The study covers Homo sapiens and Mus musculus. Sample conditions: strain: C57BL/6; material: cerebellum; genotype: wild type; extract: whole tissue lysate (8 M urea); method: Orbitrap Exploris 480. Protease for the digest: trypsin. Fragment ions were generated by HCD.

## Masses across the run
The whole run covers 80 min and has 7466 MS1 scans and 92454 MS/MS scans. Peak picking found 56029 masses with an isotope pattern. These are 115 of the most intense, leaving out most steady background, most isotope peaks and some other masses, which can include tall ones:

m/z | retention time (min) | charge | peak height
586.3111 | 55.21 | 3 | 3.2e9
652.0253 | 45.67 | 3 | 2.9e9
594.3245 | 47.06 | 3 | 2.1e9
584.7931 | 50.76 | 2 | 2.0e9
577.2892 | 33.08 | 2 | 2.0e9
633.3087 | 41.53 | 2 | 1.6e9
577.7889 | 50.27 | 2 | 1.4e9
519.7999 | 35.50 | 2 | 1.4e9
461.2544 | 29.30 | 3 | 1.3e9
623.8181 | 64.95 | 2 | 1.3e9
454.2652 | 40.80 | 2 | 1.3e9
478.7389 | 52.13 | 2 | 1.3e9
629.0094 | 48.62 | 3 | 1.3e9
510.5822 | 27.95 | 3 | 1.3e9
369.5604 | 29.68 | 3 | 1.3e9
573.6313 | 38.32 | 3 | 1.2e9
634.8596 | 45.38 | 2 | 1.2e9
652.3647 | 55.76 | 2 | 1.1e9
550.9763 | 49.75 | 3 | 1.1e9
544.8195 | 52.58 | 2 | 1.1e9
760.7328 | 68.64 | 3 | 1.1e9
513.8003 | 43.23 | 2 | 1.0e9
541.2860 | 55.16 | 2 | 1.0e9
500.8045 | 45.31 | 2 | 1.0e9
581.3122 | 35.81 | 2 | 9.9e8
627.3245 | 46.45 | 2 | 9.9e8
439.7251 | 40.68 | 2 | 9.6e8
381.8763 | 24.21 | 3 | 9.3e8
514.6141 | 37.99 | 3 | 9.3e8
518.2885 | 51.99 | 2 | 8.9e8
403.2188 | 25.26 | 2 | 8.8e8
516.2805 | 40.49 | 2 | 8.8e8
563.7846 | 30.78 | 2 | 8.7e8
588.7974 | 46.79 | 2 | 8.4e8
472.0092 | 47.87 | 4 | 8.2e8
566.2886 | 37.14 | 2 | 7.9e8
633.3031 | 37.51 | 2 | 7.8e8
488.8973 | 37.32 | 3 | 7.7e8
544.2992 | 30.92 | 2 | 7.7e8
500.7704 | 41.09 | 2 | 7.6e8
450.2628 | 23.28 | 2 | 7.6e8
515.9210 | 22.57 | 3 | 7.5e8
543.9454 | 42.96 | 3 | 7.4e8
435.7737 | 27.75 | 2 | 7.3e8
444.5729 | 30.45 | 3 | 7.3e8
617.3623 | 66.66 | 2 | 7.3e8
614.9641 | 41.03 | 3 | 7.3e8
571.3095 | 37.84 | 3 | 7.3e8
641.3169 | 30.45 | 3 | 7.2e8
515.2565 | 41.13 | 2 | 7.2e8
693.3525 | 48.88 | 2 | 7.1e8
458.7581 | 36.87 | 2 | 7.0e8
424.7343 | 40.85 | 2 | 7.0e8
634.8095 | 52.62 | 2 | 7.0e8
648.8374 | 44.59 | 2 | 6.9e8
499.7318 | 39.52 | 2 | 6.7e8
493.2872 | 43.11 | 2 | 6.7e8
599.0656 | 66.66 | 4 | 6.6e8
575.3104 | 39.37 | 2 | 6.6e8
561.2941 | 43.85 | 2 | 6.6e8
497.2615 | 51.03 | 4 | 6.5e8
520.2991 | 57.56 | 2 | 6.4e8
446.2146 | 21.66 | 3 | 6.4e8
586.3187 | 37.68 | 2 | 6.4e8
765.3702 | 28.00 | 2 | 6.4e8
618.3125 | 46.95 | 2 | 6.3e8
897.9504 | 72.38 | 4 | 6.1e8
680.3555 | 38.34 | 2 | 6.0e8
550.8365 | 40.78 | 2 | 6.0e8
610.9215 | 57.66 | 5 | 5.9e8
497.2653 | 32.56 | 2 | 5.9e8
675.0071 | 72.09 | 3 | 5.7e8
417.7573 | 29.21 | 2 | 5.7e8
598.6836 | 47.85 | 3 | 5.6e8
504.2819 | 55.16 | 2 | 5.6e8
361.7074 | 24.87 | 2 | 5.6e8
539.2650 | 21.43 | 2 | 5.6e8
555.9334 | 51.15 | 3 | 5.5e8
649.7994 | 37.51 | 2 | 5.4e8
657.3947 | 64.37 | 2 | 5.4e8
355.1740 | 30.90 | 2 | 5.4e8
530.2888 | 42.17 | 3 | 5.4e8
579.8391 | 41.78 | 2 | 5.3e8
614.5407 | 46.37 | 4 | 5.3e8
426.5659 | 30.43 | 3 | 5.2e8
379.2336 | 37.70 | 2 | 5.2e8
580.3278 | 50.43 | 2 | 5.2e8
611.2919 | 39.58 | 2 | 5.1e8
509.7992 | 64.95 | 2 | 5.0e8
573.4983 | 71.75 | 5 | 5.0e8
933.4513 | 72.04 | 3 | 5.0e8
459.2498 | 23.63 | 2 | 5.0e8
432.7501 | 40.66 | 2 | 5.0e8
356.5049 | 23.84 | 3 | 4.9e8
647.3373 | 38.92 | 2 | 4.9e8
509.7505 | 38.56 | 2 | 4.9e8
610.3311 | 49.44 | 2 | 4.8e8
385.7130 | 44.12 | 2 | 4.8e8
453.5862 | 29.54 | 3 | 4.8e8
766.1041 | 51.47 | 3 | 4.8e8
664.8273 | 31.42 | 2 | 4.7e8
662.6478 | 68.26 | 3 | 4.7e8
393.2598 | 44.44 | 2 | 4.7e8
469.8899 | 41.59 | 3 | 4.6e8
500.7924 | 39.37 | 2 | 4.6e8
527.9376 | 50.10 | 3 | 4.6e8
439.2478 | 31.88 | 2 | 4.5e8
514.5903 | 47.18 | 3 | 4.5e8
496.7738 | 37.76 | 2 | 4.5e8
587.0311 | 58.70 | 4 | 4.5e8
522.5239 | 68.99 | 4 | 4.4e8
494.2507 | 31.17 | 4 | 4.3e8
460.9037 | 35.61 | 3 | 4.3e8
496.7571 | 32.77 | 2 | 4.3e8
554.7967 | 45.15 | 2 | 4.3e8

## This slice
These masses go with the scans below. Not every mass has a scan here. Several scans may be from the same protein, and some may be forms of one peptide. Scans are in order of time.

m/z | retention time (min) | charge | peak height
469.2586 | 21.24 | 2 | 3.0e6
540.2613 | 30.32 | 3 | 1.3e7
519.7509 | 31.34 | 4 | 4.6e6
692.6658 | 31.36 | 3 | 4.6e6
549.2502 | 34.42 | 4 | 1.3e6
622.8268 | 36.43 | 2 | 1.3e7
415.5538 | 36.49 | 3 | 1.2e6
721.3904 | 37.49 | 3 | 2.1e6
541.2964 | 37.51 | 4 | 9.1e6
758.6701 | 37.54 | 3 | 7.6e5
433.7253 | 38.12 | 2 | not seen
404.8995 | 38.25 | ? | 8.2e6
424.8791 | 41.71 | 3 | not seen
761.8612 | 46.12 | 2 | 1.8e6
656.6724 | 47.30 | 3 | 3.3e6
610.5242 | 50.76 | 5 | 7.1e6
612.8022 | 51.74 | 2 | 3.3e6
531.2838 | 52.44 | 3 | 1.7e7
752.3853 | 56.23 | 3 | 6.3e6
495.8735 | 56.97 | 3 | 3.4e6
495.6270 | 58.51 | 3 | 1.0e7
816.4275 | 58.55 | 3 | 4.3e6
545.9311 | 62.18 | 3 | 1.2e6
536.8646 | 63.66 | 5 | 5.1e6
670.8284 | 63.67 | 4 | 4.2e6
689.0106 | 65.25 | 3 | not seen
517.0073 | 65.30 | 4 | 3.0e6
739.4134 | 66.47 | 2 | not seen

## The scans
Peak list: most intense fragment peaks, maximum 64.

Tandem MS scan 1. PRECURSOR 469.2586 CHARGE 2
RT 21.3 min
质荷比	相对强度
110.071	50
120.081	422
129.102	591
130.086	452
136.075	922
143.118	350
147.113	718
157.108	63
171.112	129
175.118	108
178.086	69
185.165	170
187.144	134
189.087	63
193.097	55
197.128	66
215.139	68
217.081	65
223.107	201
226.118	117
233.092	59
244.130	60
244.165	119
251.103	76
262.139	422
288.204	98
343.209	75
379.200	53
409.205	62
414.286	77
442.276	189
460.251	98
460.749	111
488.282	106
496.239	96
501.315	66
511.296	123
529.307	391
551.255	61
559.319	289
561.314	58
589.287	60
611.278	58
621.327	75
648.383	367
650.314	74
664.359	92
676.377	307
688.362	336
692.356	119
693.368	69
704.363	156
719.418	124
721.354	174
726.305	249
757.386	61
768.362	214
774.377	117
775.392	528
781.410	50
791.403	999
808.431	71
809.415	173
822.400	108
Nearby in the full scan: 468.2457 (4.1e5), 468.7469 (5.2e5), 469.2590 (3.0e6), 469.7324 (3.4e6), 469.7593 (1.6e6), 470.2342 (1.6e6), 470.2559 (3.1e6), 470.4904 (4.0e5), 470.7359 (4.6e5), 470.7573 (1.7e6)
Ions assigned: y1 +K (147.11); y2 +D (262.14); y3 +F (409.21); y4 +S (496.24); y7 +SVV (781.41); b3 +RSV (343.21); b4 +V (442.28); b5 +S (529.31); b6 +F (676.38); b7 +D (791.40); y1-H2O (129.10); y1-NH3 (130.09); y2-H2O (244.13); b5-H2O (511.30); b7-NH3 (774.38); a5 (501.32); a6 (648.38); parent-H2O 2+ (460.25); parent-NH3 2+ (460.75); Imm-F (120.08)
Matches:
1. RSVVSFDK [0.99]
Protein: Scaffold attachment factor B1 (Safb, D3YXK2)

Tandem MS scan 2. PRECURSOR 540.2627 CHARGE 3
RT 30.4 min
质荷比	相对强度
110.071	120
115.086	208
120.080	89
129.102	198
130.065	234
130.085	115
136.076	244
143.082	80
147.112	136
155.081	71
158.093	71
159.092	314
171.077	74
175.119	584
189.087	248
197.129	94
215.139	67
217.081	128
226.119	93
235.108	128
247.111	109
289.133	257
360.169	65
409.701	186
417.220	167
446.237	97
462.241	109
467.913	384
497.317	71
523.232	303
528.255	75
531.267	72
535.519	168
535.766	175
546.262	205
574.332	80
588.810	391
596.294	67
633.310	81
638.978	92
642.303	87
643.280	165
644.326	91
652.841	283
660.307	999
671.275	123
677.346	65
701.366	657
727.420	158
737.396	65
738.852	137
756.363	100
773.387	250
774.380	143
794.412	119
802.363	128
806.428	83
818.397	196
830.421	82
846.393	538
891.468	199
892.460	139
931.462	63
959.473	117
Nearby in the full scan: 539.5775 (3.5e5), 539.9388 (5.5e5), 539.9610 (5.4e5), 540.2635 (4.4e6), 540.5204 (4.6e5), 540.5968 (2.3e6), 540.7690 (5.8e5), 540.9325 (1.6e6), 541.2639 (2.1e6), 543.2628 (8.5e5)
Ions assigned: y1 +R (175.12); y3 +NQ (417.22); y4 +E (546.26); y6 +LN (773.39); y11 2+ (738.85); y12 2+ +A (774.38); b2 +AA (143.08); b6 (660.31); b7 +W (846.39); b8 +L (959.47); y1-NH3 (158.09); y4-H2O (528.26); y6-NH3 (756.36); b6-H2O (642.30); b6-NH3 (643.28); a2 (115.09); a7 (818.40); Imm-W (159.09)
Matches:
1. AAMRETWLNENQR [0.99]
Protein: Spectrin beta chain, erythrocytic (Sptb, P15508)

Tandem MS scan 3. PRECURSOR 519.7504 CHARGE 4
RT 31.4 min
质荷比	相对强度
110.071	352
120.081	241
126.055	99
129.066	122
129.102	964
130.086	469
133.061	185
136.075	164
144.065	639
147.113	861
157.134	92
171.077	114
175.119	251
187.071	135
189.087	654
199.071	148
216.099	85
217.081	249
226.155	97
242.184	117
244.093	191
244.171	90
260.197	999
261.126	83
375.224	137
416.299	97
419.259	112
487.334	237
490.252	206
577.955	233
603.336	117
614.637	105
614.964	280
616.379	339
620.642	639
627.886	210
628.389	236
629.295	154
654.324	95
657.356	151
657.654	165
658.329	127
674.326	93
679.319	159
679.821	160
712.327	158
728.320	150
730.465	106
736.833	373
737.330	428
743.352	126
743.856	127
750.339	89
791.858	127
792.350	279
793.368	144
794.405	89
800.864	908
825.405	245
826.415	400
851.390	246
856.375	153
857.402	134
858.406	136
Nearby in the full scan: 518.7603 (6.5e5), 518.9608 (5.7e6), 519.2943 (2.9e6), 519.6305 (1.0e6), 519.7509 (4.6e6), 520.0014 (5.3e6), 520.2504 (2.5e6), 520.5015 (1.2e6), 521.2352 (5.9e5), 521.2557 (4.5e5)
Ions assigned: y1 +K (147.11); y2 +L (260.20); y3 +D (375.22); y4 +D (490.25); y5 +I (603.34); y11 2+ (674.33); y14 3+ +DRL (577.96); y15 3+ +Q (620.64); y16 3+ +T (654.32); b2 +DT (217.08); b7 (857.40); b12 2+ (737.33); b14 2+ +ID (851.39); y1-H2O (129.10); y1-NH3 (130.09); y2-H2O (242.18); b2-H2O (199.07); b6-NH3 (712.33); b12-H2O 2+ (728.32); a2 (189.09); b7 13C (858.41)
Matches:
1. DTQDRLQDRDTEIDDLK [0.99]
Protein: Syntaphilin (Snph, Q80U23)

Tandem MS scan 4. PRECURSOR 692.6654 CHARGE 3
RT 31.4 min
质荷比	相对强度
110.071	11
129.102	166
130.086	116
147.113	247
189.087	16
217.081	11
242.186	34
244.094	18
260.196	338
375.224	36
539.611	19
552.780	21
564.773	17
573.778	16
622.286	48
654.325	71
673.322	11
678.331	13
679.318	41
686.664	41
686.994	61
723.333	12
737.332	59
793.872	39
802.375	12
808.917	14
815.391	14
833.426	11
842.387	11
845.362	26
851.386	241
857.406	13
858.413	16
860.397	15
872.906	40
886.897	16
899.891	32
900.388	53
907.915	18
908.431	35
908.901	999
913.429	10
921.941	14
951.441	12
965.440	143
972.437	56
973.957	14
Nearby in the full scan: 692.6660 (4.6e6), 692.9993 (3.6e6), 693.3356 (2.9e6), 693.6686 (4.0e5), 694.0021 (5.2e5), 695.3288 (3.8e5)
The same neutral mass as scan 3, in a different charge state and at about the same time. Recurring here: scan 3's b2, b7, b12 2+, b14 2+, y1, y2, y3 and y16 3+.
Ions assigned: y1 +K (147.11); y2 +L (260.20); y3 +D (375.22); y7 (833.43); y9 2+ +RD (552.78); y13 2+ (808.92); y16 3+ +TQD (654.33); b2 +DT (217.08); b7 (857.41); b8 +D (972.44); b9 2+ +R (564.77); b10 2+ +D (622.29); b12 2+ +TE (737.33); b13 2+ +I (793.87); b14 2+ +D (851.39); b15 2+ +D (908.90); b16 2+ +L (965.44); y1-H2O (129.10); y1-NH3 (130.09); y2-H2O (242.19); y15-NH3 2+ (921.94); b14-H2O 2+ (842.39); b15-H2O 2+ (899.89); b15-NH3 2+ (900.39); a2 (189.09); parent-H2O 3+ (686.66); parent-NH3 3+ (686.99); int(QD) (244.09)
Matches:
1. DTQDRLQDRDTEIDDLK [0.99]
Protein: Syntaphilin (Snph, Q80U23)

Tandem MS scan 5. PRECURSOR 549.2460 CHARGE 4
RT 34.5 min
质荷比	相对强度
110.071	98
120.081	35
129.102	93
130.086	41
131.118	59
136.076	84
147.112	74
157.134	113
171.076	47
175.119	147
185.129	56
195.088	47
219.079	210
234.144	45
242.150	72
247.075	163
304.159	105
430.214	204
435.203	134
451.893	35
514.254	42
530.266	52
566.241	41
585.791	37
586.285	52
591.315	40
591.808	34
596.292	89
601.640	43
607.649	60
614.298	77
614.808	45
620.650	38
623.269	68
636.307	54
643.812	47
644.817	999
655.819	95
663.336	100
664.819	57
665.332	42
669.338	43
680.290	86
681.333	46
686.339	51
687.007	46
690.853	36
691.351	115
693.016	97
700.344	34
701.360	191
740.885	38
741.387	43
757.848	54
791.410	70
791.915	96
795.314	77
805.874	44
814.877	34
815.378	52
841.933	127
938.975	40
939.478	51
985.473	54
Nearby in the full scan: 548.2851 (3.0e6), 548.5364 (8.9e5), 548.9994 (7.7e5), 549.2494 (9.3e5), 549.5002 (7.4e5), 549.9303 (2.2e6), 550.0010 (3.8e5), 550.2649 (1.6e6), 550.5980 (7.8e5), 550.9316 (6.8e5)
Ions assigned: y1 +R (175.12); y2 +E (304.16); y3 +M (435.20); y4 +M (566.24); y5 +G (623.27); y6 +G (680.29); y7 +D (795.31); b4 (514.25); b9 2+ (585.79); b10 2+ +G (614.30); b11 2+ +T (664.82); b12 2+ +A (700.34); b13 2+ +D (757.85); b15 2+ +GG (814.88); b11-H2O 2+ (655.82); b15-H2O 2+ (805.87); b15 2+ 13C (815.38)
Matches:
1. RLEDDRAWQGTADGGMMER [0.90]
Protein: Scaffold attachment factor B1 (Safb, D3YXK2)

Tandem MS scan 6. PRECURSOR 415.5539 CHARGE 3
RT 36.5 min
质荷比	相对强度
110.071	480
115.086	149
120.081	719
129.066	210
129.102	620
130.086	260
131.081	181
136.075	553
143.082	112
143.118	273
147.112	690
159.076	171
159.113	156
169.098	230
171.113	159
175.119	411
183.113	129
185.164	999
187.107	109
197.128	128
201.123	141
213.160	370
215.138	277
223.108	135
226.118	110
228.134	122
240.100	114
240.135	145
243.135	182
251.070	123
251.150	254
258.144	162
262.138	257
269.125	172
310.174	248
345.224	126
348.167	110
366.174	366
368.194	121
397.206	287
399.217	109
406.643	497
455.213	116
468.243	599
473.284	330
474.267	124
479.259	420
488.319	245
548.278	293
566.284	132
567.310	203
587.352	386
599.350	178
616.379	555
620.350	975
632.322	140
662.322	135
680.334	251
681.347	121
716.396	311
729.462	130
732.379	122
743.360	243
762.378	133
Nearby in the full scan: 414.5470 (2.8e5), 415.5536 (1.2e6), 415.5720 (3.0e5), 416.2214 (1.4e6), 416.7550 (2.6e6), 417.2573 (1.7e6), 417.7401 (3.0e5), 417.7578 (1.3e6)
Ions assigned: y1 +K (147.11); y2 +D (262.14); y5 +QEL (632.32); b2 +GA (129.07); b3 +V (228.13); y1-H2O (129.10); y1-NH3 (130.09); y6-NH3 (743.36); b5-H2O (368.19)
Matches:
1. GAVSAVQQELDK [0.90]
Protein: Methionine aminopeptidase 2 (Metap2, O08663)
Probably co-isolated: HLDLSNVASYK, 3+, precursor 416.22. Ions: b2 (251.15); y2 (310.17); b3 (366.17); y3 (397.21); y4 (468.24); b4 (479.26); y5 (567.31); b6 (680.33)

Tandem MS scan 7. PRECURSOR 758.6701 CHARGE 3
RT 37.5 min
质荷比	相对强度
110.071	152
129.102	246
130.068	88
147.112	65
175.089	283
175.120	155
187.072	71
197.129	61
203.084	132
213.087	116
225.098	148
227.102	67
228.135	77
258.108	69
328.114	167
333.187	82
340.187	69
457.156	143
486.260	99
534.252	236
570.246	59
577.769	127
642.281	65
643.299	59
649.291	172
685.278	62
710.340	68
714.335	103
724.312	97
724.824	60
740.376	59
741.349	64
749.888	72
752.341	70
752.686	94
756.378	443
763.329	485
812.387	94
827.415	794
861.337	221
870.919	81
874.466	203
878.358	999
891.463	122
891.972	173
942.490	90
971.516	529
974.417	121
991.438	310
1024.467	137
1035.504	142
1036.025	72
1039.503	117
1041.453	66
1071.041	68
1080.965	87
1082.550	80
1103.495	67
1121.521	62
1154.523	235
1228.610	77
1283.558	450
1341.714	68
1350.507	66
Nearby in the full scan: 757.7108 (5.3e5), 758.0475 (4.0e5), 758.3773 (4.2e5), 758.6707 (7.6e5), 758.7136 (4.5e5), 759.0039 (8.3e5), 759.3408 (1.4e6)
Ions assigned: y1 +R (175.12); y3 +SA (333.19); y5 +NS (534.25); y6 +D (649.29); y7 +N (763.33); y8 +D (878.36); y9 +L (991.44); y13 2+ (724.31); y19 2+ (1080.97); b2 +IN (228.14); b6 (756.38); b7 +A (827.42); b9 +PD (1039.50); b10 +D (1154.52); b10 2+ (577.77); b11 +E (1283.56); b11 2+ (642.28); y8-NH3 (861.34); y9-NH3 (974.42); b19-H2O 2+ (1041.45); int(DA) (187.07); int(PD) (213.09); int(PDD) (328.11); int(PDDE) (457.16)
Matches:
1. INARWDAPDDELDNDNSSAR [0.99]
Protein: Spectrin beta chain, erythrocytic (Sptb, P15508)

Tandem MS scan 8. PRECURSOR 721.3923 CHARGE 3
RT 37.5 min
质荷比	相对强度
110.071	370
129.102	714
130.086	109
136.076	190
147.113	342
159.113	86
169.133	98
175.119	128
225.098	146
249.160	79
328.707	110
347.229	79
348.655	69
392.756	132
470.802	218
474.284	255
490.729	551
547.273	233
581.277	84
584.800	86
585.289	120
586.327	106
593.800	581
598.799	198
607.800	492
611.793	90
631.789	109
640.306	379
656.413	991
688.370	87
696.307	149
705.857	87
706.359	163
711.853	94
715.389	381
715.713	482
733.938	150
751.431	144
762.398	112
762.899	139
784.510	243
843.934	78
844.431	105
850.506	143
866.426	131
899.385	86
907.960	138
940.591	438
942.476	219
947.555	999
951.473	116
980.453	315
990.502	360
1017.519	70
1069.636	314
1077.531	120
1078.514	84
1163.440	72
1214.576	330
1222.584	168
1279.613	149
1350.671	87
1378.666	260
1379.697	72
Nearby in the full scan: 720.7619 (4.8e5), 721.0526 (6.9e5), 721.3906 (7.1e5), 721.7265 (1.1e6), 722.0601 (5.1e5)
Ions assigned: y1 +R (175.12); y6 (656.41); y6 2+ (328.71); y7 +K (784.51); y7 2+ (392.76); y9 +GV (940.59); y9 2+ (470.80); y10 +E (1069.64); y14 2+ (733.94); b5 (581.28); b6 +D (696.31); b6 2+ (348.66); b9 +LGN (980.45); b9 2+ (490.73); b10 2+ +L (547.27); b11 +E (1222.58); b11 2+ (611.79); b12 +G (1279.61); b12 2+ (640.31); b13 +V (1378.67); b12-NH3 2+ (631.79); a13 (1350.67); parent-H2O 3+ (715.39); parent-NH3 3+ (715.71); int(SH) (225.10); Imm-H (110.07)
Matches:
1. RSHAEDLGNLEGVKPAVLTR [0.99]
Protein: Band 3 anion transport protein (Slc4a1, P04919)

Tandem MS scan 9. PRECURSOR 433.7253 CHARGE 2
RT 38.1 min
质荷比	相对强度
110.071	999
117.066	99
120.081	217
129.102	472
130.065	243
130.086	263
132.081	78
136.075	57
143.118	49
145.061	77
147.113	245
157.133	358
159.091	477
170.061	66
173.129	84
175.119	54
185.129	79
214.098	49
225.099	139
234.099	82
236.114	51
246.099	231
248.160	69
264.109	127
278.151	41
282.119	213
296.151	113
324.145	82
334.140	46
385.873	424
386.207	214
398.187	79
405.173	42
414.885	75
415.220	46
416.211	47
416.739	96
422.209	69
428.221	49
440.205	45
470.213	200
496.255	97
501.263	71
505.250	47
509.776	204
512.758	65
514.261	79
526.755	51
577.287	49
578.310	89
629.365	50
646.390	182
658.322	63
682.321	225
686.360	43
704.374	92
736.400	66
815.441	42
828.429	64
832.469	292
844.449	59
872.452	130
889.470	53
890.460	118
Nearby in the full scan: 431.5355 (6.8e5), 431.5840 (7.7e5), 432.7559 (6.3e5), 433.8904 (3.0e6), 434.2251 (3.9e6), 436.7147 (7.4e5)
Ions assigned: y1 +K (147.11); y2 +M (278.15); y4 +FA (496.26); y6 +AD (682.32); b2 +AL (185.13); y1-H2O (129.10); y1-NH3 (130.09); a2 (157.13); Imm-F (120.08)
Matches:
1. ALADFAMK [0.50]
2. AIADFAMK [0.50]
Protein: Adenylate cyclase type 5 (Adcy5, P84309)

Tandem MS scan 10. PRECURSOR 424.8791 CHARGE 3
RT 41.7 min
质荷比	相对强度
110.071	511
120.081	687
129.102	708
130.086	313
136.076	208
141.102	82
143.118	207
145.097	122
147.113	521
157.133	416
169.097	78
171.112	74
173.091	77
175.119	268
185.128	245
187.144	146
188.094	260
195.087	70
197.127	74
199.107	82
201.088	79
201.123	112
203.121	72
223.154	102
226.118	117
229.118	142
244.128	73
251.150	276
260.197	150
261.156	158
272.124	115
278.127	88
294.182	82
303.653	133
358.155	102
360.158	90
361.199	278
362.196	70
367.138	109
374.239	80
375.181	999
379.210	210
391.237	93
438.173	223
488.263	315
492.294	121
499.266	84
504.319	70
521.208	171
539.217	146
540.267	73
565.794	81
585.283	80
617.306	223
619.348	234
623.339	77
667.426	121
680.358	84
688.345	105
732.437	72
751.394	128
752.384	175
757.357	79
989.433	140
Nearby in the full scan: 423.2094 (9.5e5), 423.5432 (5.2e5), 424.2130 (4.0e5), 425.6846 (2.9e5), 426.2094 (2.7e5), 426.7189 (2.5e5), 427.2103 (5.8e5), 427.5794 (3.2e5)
Ions assigned: y1 +R (175.12); y2 +C (278.13); y3 +P (375.18); y3 2+ (188.09); y4 +L (488.26); y5 +E (617.31); y6 +A (688.35); y9 +GDE (989.43); b2 +AL (185.13); b6 (585.28); y3-NH3 (358.16); a2 (157.13); int(VGD) (272.12)
Matches:
1. ALVGDEAELPCR [0.99]
Protein: Myelin-oligodendrocyte glycoprotein (Mog, Q61885)

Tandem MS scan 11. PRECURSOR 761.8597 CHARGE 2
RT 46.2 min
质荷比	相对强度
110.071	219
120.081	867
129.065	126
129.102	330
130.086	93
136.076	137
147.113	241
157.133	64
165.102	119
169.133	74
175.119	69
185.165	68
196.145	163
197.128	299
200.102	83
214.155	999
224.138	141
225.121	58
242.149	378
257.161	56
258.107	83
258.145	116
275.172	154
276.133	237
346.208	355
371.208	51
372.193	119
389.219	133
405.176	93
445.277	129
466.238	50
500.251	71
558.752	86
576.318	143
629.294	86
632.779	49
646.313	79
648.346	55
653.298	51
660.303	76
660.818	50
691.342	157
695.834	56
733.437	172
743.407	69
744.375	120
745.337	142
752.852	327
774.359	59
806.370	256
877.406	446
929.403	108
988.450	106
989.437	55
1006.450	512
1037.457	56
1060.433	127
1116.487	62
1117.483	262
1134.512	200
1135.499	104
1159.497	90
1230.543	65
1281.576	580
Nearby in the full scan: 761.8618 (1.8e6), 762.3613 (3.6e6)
Ions assigned: y1 +K (147.11); y2 +Q (275.17); y3 +A (346.21); y4 +V (445.28); y5 +M (576.32); y6 +D (691.34); y7 +D (806.37); y8 +A (877.41); y9 +E (1006.45); y10 +Q (1134.51); y11 +F (1281.58); b2 +QI (242.15); b3 +F (389.22); b5 +QE (646.31); y1-H2O (129.10); y1-NH3 (130.09); y2-H2O (257.16); y2-NH3 (258.15); y9-H2O (988.45); y10-H2O (1116.49); y10-NH3 (1117.48); y10-H2O 2+ (558.75); y11-NH3 2+ (632.78); b2-H2O (224.14); b2-NH3 (225.12); b3-H2O (371.21); b3-NH3 (372.19); b4-NH3 (500.25); b5-NH3 (629.29); b8-H2O (929.40); b9-H2O (1060.43); b10-H2O (1159.50); b11-H2O (1230.54); a2 (214.16); parent-H2O 2+ (752.85); int(AQ) (200.10); int(QE) (258.11); int(FQ) (276.13); int(FQE) (405.18); Imm-F (120.08)
Matches:
1. QIFQEADDMVAQK [0.99]
Protein: Spectrin beta chain, erythrocytic (Sptb, P15508)

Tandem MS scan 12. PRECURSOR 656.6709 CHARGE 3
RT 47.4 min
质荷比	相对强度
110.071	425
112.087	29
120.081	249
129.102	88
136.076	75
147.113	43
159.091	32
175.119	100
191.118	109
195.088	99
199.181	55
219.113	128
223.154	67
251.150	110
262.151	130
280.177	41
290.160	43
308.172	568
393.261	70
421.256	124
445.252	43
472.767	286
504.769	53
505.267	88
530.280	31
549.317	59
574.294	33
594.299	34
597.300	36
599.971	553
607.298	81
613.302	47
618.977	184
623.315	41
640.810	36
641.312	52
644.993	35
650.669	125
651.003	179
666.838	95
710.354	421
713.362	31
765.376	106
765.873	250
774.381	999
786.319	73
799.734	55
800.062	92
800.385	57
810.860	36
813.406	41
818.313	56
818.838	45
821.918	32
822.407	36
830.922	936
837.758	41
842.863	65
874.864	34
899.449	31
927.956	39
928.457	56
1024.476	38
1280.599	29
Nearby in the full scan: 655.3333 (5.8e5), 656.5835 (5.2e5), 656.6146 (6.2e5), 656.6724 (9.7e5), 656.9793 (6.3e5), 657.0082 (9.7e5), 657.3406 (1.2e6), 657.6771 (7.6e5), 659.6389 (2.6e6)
Ions assigned: y1 +R (175.12); y5 (445.25); y6 +E (574.29); y9 2+ +TLR (472.77); y10 2+ +D (530.28); y11 2+ +W (623.32); y12 2+ +S (666.84); y13 2+ +S (710.35); y14 2+ +Q (774.38); y15 2+ +L (830.92); y16 2+ +H (899.45); y16 3+ (599.97); y17 2+ +G (927.96); y17 3+ (618.98); b3 +LGH (308.17); b4 +L (421.26); b5 +Q (549.32); b9 (1024.48); y7-NH3 (713.36); y14-H2O 2+ (765.38); y14-NH3 2+ (765.87); y15-H2O 2+ (821.92); y15-NH3 2+ (822.41); b3-H2O (290.16); a3 (280.18); a4 (393.26); parent-H2O 3+ (650.67); parent-NH3 3+ (651.00); int(GH) (195.09); int(HL-CO) (223.15); int(HL) (251.15); Imm-H (110.07); Imm-R-NH3 (112.09); Imm-W (159.09); y17 2+ 13C (928.46)
Matches:
1. LGHLQSSWDTLREAAAGR [0.99]
Protein: Spectrin beta chain, erythrocytic (Sptb, P15508)

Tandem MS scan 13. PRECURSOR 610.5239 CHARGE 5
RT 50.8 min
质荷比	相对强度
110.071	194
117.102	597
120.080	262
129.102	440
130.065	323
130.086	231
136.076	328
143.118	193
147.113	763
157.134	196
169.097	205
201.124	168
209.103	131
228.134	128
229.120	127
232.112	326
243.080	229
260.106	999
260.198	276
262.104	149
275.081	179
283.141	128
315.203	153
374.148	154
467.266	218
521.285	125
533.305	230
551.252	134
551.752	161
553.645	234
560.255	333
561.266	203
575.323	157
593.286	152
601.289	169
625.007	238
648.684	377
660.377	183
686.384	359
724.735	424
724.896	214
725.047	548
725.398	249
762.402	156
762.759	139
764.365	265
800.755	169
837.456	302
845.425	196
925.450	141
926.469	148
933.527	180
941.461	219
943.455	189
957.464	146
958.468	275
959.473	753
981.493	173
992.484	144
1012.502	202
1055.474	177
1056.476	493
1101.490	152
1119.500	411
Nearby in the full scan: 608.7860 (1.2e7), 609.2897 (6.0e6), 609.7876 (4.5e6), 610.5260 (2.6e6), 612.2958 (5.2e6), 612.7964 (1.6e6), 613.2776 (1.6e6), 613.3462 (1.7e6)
Ions assigned: y8 (933.53); y8 2+ (467.27); y17 3+ (625.01); y18 3+ +A (648.68); y19 3+ +L (686.38); y20 3+ +D (724.74); y22 3+ +DL (800.76); b2 +AH (209.10); b5 +LAQ (521.29); b7 +QD (764.37); b9 +LD (992.48); b26 3+ (926.47); Imm-H (110.07)
Matches:
1. AHLAQQDLDLAAEREAALQAPHVLSQPR [0.90]
Protein: Transmembrane protein 266 (Tmem266, Q8BZB3)

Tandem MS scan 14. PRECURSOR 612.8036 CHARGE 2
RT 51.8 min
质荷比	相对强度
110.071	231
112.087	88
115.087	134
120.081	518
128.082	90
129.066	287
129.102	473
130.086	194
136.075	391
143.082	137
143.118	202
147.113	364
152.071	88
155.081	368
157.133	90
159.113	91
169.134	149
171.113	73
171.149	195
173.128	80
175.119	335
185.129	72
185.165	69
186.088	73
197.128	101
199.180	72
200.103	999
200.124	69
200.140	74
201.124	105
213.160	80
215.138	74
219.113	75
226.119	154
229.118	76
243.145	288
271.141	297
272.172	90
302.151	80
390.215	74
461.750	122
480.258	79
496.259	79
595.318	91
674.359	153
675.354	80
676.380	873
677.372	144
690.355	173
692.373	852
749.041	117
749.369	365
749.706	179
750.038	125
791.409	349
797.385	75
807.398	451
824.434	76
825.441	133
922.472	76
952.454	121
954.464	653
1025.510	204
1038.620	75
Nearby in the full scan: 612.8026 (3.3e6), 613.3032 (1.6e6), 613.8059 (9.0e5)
Ions assigned: y1 +R (175.12); y4 +SFA (480.26); y6 +P[Oxidation]V (692.37); y7 +D (807.40); y8 +F (954.46); y9 +A (1025.51); b2 +AG (129.07); b3 +A (200.10); b4 +A (271.14); y6-H2O (674.36); a4 (243.15); Imm-R-NH3 (112.09); Imm-F (120.08)
Matches:
1. AGAAFDP[Oxidation]VSFAR [0.60]
Protein: Synaptogyrin-3 (Syngr3, Q8R191), if the peptide is right

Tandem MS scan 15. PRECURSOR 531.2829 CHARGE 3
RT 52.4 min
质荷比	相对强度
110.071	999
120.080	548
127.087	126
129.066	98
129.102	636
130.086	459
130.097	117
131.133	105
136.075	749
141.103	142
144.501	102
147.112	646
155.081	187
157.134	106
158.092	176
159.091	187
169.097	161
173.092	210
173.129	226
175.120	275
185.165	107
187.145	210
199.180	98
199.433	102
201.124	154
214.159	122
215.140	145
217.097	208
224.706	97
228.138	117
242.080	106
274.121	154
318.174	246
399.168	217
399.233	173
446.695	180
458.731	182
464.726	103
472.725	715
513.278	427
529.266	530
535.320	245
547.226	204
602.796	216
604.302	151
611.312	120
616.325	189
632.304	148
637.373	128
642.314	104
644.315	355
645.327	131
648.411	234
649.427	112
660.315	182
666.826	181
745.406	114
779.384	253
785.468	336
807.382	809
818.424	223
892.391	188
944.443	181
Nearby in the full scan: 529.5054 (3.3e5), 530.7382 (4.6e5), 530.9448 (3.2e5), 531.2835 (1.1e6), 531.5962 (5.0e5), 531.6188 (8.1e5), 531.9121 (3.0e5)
Ions assigned: y1 +K (147.11); y4 +FQL (535.32); y5 +L (648.41); y6 +H (785.47); b3 +RLE (399.23); b4 +N (513.28); b5 +M (644.32); b6 +Y (807.38); b7 +H (944.44); b7 2+ (472.73); b8 2+ +L (529.27); b9 2+ +F (602.80); b10 2+ +Q (666.83); y1-H2O (129.10); y1-NH3 (130.09); b2-NH3 2+ (127.09); a5 (616.33); a6 (779.38); Imm-H (110.07); Imm-F (120.08); Imm-Y (136.08)
Matches:
1. RLENMYHLFQLK [0.99]
Protein: Spectrin beta chain, erythrocytic (Sptb, P15508)

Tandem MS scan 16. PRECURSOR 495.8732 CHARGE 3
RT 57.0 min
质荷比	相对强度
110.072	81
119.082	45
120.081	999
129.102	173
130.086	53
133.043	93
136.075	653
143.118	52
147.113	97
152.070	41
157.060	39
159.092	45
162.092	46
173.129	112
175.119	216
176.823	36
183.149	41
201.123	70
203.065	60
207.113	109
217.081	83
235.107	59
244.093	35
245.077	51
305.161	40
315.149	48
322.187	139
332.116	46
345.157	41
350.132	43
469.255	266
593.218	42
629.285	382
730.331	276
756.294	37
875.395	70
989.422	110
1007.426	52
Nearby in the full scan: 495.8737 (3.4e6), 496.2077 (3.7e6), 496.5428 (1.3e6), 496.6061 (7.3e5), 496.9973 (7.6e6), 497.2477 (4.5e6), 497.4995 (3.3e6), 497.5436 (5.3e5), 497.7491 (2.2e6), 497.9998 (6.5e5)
Ions assigned: y1 +R (175.12); y2 +F (322.19); y3 +F (469.26); y4 +C[Carbamidomethyl] (629.29); y4 2+ (315.15); y5 +T (730.33); y8 +GGY (1007.43); b2 +FS (235.11); b3 +D (350.13); b6 +EGG (593.22); y2-NH3 (305.16); y6-H2O (875.40); y8-H2O (989.42); a2 (207.11); int(SD) (203.07); int(DE-CO) (217.08); int(EGG) (244.09); int(DE) (245.08); Imm-F (120.08); Imm-C(cam) (133.04); Imm-Y (136.08)
Matches:
1. FSDEGGYTC[Carbamidomethyl]FFR [0.99]
Protein: Myelin-oligodendrocyte glycoprotein (Mog, Q61885)

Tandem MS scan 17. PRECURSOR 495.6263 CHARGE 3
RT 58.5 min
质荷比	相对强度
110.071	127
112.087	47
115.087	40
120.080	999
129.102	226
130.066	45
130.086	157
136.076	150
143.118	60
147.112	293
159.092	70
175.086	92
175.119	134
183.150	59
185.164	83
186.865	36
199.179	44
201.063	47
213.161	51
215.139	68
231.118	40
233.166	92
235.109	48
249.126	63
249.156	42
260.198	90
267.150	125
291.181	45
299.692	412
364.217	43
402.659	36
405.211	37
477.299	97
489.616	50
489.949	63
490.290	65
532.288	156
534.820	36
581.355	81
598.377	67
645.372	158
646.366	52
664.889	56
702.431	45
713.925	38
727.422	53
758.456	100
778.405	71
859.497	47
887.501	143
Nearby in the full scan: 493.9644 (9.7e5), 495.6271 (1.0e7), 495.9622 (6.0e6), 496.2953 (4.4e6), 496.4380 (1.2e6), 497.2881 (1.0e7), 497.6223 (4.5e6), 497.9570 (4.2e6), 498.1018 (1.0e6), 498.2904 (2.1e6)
Ions assigned: y1 +R (175.12); y5 (598.38); y5 2+ (299.69); y6 +E (727.42); y6 2+ (364.22); y8 2+ +LL (477.30); y11 2+ +FLD (664.89); b4 (532.29); b5 +L (645.37); b6 +L (758.46); b7 +E (887.50); y5-NH3 (581.36); y5-NH3 2+ (291.18); parent-NH3 3+ (489.95); Imm-R-NH3 (112.09); Imm-F (120.08)
Matches:
1. RFLDLLEPLGRR [0.99]
Protein: Spectrin beta chain, erythrocytic (Sptb, P15508)

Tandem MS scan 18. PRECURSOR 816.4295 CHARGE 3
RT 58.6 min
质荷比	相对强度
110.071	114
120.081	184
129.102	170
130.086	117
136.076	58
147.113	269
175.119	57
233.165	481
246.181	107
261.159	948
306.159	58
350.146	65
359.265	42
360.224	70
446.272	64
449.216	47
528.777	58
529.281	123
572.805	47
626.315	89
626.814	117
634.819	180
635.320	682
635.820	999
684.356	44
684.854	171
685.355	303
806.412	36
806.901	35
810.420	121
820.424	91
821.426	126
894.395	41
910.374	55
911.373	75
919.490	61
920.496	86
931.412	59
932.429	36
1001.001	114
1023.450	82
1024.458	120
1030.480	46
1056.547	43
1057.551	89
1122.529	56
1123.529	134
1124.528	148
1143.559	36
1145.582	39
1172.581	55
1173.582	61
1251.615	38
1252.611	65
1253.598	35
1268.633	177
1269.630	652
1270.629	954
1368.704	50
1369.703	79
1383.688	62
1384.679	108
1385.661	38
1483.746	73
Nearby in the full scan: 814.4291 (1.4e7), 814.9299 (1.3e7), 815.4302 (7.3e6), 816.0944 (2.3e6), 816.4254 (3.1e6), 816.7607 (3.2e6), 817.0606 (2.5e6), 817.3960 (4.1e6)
Ions assigned: y1 +R (175.12); y4 +SAL (446.27); y10 2+ (572.81); y20 2+ (1145.58); b17 2+ (1001.00); parent-NH3 3+ (810.42); Imm-F (120.08)
Matches:
1. RWQAFQAVVSEQREAVDSALR isolated at M+1 [0.25]
Protein: Spectrin beta chain, erythrocytic (Sptb, P15508), if the peptide is right

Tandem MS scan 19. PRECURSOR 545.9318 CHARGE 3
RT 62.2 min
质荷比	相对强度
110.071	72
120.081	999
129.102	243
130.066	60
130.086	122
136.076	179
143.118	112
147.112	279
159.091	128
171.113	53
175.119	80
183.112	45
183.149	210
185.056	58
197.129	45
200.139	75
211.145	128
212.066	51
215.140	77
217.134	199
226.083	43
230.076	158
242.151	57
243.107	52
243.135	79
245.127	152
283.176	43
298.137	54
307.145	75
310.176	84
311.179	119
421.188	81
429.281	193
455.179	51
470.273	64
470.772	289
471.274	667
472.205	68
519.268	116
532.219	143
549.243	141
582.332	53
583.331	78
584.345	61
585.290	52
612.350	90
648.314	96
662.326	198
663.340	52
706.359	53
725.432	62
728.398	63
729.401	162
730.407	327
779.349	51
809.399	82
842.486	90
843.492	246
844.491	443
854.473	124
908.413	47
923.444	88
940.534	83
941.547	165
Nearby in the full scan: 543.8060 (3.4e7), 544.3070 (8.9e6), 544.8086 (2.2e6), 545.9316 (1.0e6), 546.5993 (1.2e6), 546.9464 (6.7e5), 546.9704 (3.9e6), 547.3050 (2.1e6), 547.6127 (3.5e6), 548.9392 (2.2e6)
Ions assigned: y1 +K (147.11); y2 +C[Carbamidomethyl] (307.15); y3 +N (421.19); y4 +Q (549.24); y5 +L (662.33); y6 +F (809.40); y7 +N (923.44); b2 +DN (230.08); b4 +LE (472.21); b5 +L (585.29); y1-H2O (129.10); y1-NH3 (130.09); y4-NH3 (532.22); b2-H2O (212.07); b4-NH3 (455.18); Imm-F (120.08)
Matches:
1. DNLELQNFLQNC[Carbamidomethyl]K [0.99]
Protein: Spectrin beta chain, erythrocytic (Sptb, P15508)

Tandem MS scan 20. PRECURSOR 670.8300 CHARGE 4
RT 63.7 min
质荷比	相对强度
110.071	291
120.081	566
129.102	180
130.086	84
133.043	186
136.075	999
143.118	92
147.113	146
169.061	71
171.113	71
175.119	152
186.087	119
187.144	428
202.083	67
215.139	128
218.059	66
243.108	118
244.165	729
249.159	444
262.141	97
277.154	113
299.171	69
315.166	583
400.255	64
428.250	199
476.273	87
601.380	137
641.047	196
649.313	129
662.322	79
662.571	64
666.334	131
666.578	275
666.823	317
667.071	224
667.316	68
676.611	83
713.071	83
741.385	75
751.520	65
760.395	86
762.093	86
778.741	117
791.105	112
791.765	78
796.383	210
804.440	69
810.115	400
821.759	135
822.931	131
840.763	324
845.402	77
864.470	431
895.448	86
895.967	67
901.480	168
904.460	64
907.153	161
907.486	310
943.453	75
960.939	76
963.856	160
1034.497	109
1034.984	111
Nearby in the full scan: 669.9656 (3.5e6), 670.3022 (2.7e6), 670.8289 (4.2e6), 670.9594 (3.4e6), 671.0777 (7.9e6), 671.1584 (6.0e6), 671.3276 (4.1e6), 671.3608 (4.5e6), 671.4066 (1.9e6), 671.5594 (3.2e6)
Ions assigned: y1 +K (147.11); y2 +D (262.14); y4 +TL (476.27); y6 +FH (760.40); y14 2+ (822.93); y15 2+ +Y (904.46); y19 3+ (778.74); y20 3+ +E (821.76); y21 3+ +G (840.76); b2 +C[Carbamidomethyl]G (218.06); b15 2+ (895.45); b16 2+ +M (960.94); b17 2+ +F (1034.50); b21 3+ (845.40); y1-H2O (129.10); y1-NH3 (130.09); a1 (133.04); parent-H2O 4+ (666.33); parent-NH3 4+ (666.58); int(GIQ) (299.17); Imm-H (110.07); Imm-F (120.08); Imm-Y (136.08); parent-NH3 4+ 13C (666.82); parent-NH3 4+ 13C2 (667.07); parent-NH3 4+ 13C3 (667.32)
Matches:
1. C[Carbamidomethyl]GEIREQYGIQRVEAMFHTLDK [0.99]
Protein: Metabotropic glutamate receptor 1 (Grm1, P97772)

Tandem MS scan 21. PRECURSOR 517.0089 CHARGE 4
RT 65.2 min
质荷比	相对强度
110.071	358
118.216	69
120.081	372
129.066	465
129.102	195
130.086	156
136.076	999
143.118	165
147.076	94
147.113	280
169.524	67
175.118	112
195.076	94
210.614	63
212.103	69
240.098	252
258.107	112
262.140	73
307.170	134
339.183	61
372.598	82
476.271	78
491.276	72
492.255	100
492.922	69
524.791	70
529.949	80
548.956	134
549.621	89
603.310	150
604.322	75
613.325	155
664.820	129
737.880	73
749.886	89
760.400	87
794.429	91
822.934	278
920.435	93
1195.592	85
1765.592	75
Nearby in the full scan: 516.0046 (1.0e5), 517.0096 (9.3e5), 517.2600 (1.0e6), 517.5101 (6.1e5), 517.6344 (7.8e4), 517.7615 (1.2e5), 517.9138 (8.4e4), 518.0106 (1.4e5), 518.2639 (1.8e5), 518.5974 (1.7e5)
Compared with scan 20, this peptide measures about 615.28 Da lighter. Recurring here: that scan's y1, y2, y4, y6 and y14 2+.
Ions assigned: y1 +K (147.11); y2 +D (262.14); y4 +TL (476.27); y5 +H (613.33); y5 2+ (307.17); y6 +F (760.40); y12 2+ (737.88); y12 3+ (492.26); y13 2+ +I (794.43); y13 3+ (529.95); y14 2+ +G (822.93); y14 3+ (548.96); y15 3+ +Y (603.31); b2 +EQ (258.11); y1-H2O (129.10); y1-NH3 (130.09); b2-H2O (240.10); Imm-H (110.07); Imm-F (120.08); Imm-Y (136.08)
Matches:
1. EQYGIQRVEAMFHTLDK [0.99]
Protein: Metabotropic glutamate receptor 1 (Grm1, P97772)

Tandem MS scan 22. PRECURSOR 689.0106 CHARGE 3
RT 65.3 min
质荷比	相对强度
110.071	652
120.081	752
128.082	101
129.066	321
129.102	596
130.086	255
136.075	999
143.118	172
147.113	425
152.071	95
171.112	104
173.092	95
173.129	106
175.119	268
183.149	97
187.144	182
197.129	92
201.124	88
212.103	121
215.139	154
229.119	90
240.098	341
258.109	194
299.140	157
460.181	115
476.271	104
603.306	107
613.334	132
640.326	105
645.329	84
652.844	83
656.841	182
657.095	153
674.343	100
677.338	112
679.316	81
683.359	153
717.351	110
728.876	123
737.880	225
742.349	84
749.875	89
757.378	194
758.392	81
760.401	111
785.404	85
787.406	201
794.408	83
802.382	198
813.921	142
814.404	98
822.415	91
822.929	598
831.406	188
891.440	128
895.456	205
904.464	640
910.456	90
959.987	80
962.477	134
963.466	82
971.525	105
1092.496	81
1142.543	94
Same neutral mass as scan 21, at another charge and at about the same time. Recurring here: scan 21's b2, y1, y4, y5, y6, y12 2+, y14 2+ and y15 3+.
Ions assigned: y1 +K (147.11); y4 +TLD (476.27); y5 +H (613.33); y6 +F (760.40); y7 +M (891.44); y8 +A (962.48); y12 2+ (737.88); y14 2+ +GI (822.93); y15 2+ +Y (904.46); y15 3+ (603.31); b2 +EQ (258.11); y1-H2O (129.10); y1-NH3 (130.09); y12-H2O 2+ (728.88); y13-H2O 2+ (785.40); y14-H2O 2+ (813.92); y15-H2O 2+ (895.46); y16-NH3 2+ (959.99); b2-H2O (240.10); b4-H2O (460.18); int(GI-CO) (143.12); int(GI) (171.11); int(TL-CO) (187.14); int(TL-H2O) (197.13); int(VE-CO) (201.12); int(TL) (215.14); int(VE) (229.12); Imm-H (110.07); Imm-F (120.08); Imm-Y (136.08)
Matches:
1. EQYGIQRVEAMFHTLDK [0.99]
Protein: Metabotropic glutamate receptor 1 (Grm1, P97772)

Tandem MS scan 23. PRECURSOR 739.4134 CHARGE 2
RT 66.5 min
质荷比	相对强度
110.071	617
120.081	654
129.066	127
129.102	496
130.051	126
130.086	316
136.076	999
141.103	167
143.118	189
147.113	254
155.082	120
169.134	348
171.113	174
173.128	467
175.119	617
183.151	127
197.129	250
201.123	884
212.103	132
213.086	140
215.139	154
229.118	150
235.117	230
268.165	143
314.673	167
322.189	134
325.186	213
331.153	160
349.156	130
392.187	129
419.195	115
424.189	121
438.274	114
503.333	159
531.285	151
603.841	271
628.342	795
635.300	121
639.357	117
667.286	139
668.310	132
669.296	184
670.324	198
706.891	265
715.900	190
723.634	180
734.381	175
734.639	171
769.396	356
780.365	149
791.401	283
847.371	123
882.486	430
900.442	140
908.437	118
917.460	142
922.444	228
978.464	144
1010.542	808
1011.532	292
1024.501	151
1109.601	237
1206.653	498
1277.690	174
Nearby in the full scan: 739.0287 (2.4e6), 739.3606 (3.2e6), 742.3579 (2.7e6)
Ions assigned: y1 +R (175.12); y5 (670.32); y6 +V (769.40); y7 +L (882.49); y8 +Q (1010.54); y9 +V (1109.60); y10 +P (1206.65); y10 2+ (603.84); y11 +A (1277.69); y11 2+ (639.36); b2 +SI (201.12); y3-NH3 (392.19); a2 (173.13); int(PV-CO) (169.13); int(PV) (197.13); int(APV) (268.17); int(PVQ) (325.19); Imm-F (120.08); Imm-Y (136.08)
Matches:
1. SIAPVQLVNFAYR [0.99]
Protein: Transmembrane protein 266 (Tmem266, Q8BZB3)
Probably co-isolated: DLYANTVLSGGTTMYPGIADR, 3+, precursor 739.03. Ions: b2 (229.12); y5 (531.29); y6 (628.34); y7 (791.40); y8 (922.44)

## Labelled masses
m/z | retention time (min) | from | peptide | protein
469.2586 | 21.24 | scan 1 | RSVVSFDK | Safb
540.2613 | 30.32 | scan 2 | AAMRETWLNENQR | Sptb
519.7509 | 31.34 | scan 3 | DTQDRLQDRDTEIDDLK | Snph
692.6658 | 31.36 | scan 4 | DTQDRLQDRDTEIDDLK | Snph
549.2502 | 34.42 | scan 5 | RLEDDRAWQGTADGGMMER | Safb
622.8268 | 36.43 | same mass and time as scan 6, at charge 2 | GAVSAVQQELDK | Metap2
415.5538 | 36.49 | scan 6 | GAVSAVQQELDK | Metap2
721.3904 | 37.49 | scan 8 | RSHAEDLGNLEGVKPAVLTR | Slc4a1
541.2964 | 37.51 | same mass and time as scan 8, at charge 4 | RSHAEDLGNLEGVKPAVLTR | Slc4a1
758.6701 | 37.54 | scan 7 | INARWDAPDDELDNDNSSAR | Sptb
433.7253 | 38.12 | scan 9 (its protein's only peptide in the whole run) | ALADFAMK (I or L uncertain) | Adcy5 (rests on one peptide)
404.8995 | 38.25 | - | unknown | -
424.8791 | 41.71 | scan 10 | ALVGDEAELPCR | Mog
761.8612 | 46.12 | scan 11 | QIFQEADDMVAQK | Sptb
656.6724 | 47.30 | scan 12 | LGHLQSSWDTLREAAAGR | Sptb
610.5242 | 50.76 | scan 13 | AHLAQQDLDLAAEREAALQAPHVLSQPR | Tmem266
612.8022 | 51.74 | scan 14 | AGAAFDP[Oxidation]VSFAR (uncertain) | Syngr3, if the peptide is right
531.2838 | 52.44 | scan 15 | RLENMYHLFQLK | Sptb
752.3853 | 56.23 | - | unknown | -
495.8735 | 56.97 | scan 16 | FSDEGGYTC[Carbamidomethyl]FFR | Mog
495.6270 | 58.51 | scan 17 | RFLDLLEPLGRR | Sptb
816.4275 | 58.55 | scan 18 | RWQAFQAVVSEQREAVDSALR isolated at M+1 (only a guess) | Sptb, if the peptide is right
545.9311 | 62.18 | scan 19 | DNLELQNFLQNC[Carbamidomethyl]K | Sptb
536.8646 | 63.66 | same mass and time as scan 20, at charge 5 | C[Carbamidomethyl]GEIREQYGIQRVEAMFHTLDK | Grm1
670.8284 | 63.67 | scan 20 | C[Carbamidomethyl]GEIREQYGIQRVEAMFHTLDK | Grm1
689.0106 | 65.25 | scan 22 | EQYGIQRVEAMFHTLDK | Grm1
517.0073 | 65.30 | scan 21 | EQYGIQRVEAMFHTLDK | Grm1
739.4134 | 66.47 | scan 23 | SIAPVQLVNFAYR | Tmem266

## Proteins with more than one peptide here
- Scans 1 and 5: 2 peptides of Scaffold attachment factor B1 (Safb, D3YXK2). These scans cover residues 622-629 and 848-866 of its 937 residues.
- Scans 2, 7, 11, 12, 15, 17 and 19: 7 peptides of Spectrin beta chain, erythrocytic (Sptb, P15508). These scans cover residues 19-38, 423-435, 687-699, 1264-1276, 1451-1462, 1551-1568 and 1677-1688 of its 2128 residues. Scan 18 may belong here too.
- Scans 10 and 16: 2 peptides of Myelin-oligodendrocyte glycoprotein (Mog, Q61885). These scans cover residues 42-53 and 118-129 of its 246 residues.
- Scans 13 and 23: 2 peptides of Transmembrane protein 266 (Tmem266, Q8BZB3). These scans cover residues 36-48 and 264-291 of its 538 residues.
- Scans 20, 21 and 22: 2 peptides of Metabotropic glutamate receptor 1 (Grm1, P97772). These scans cover residues 67-88 of its 1199 residues.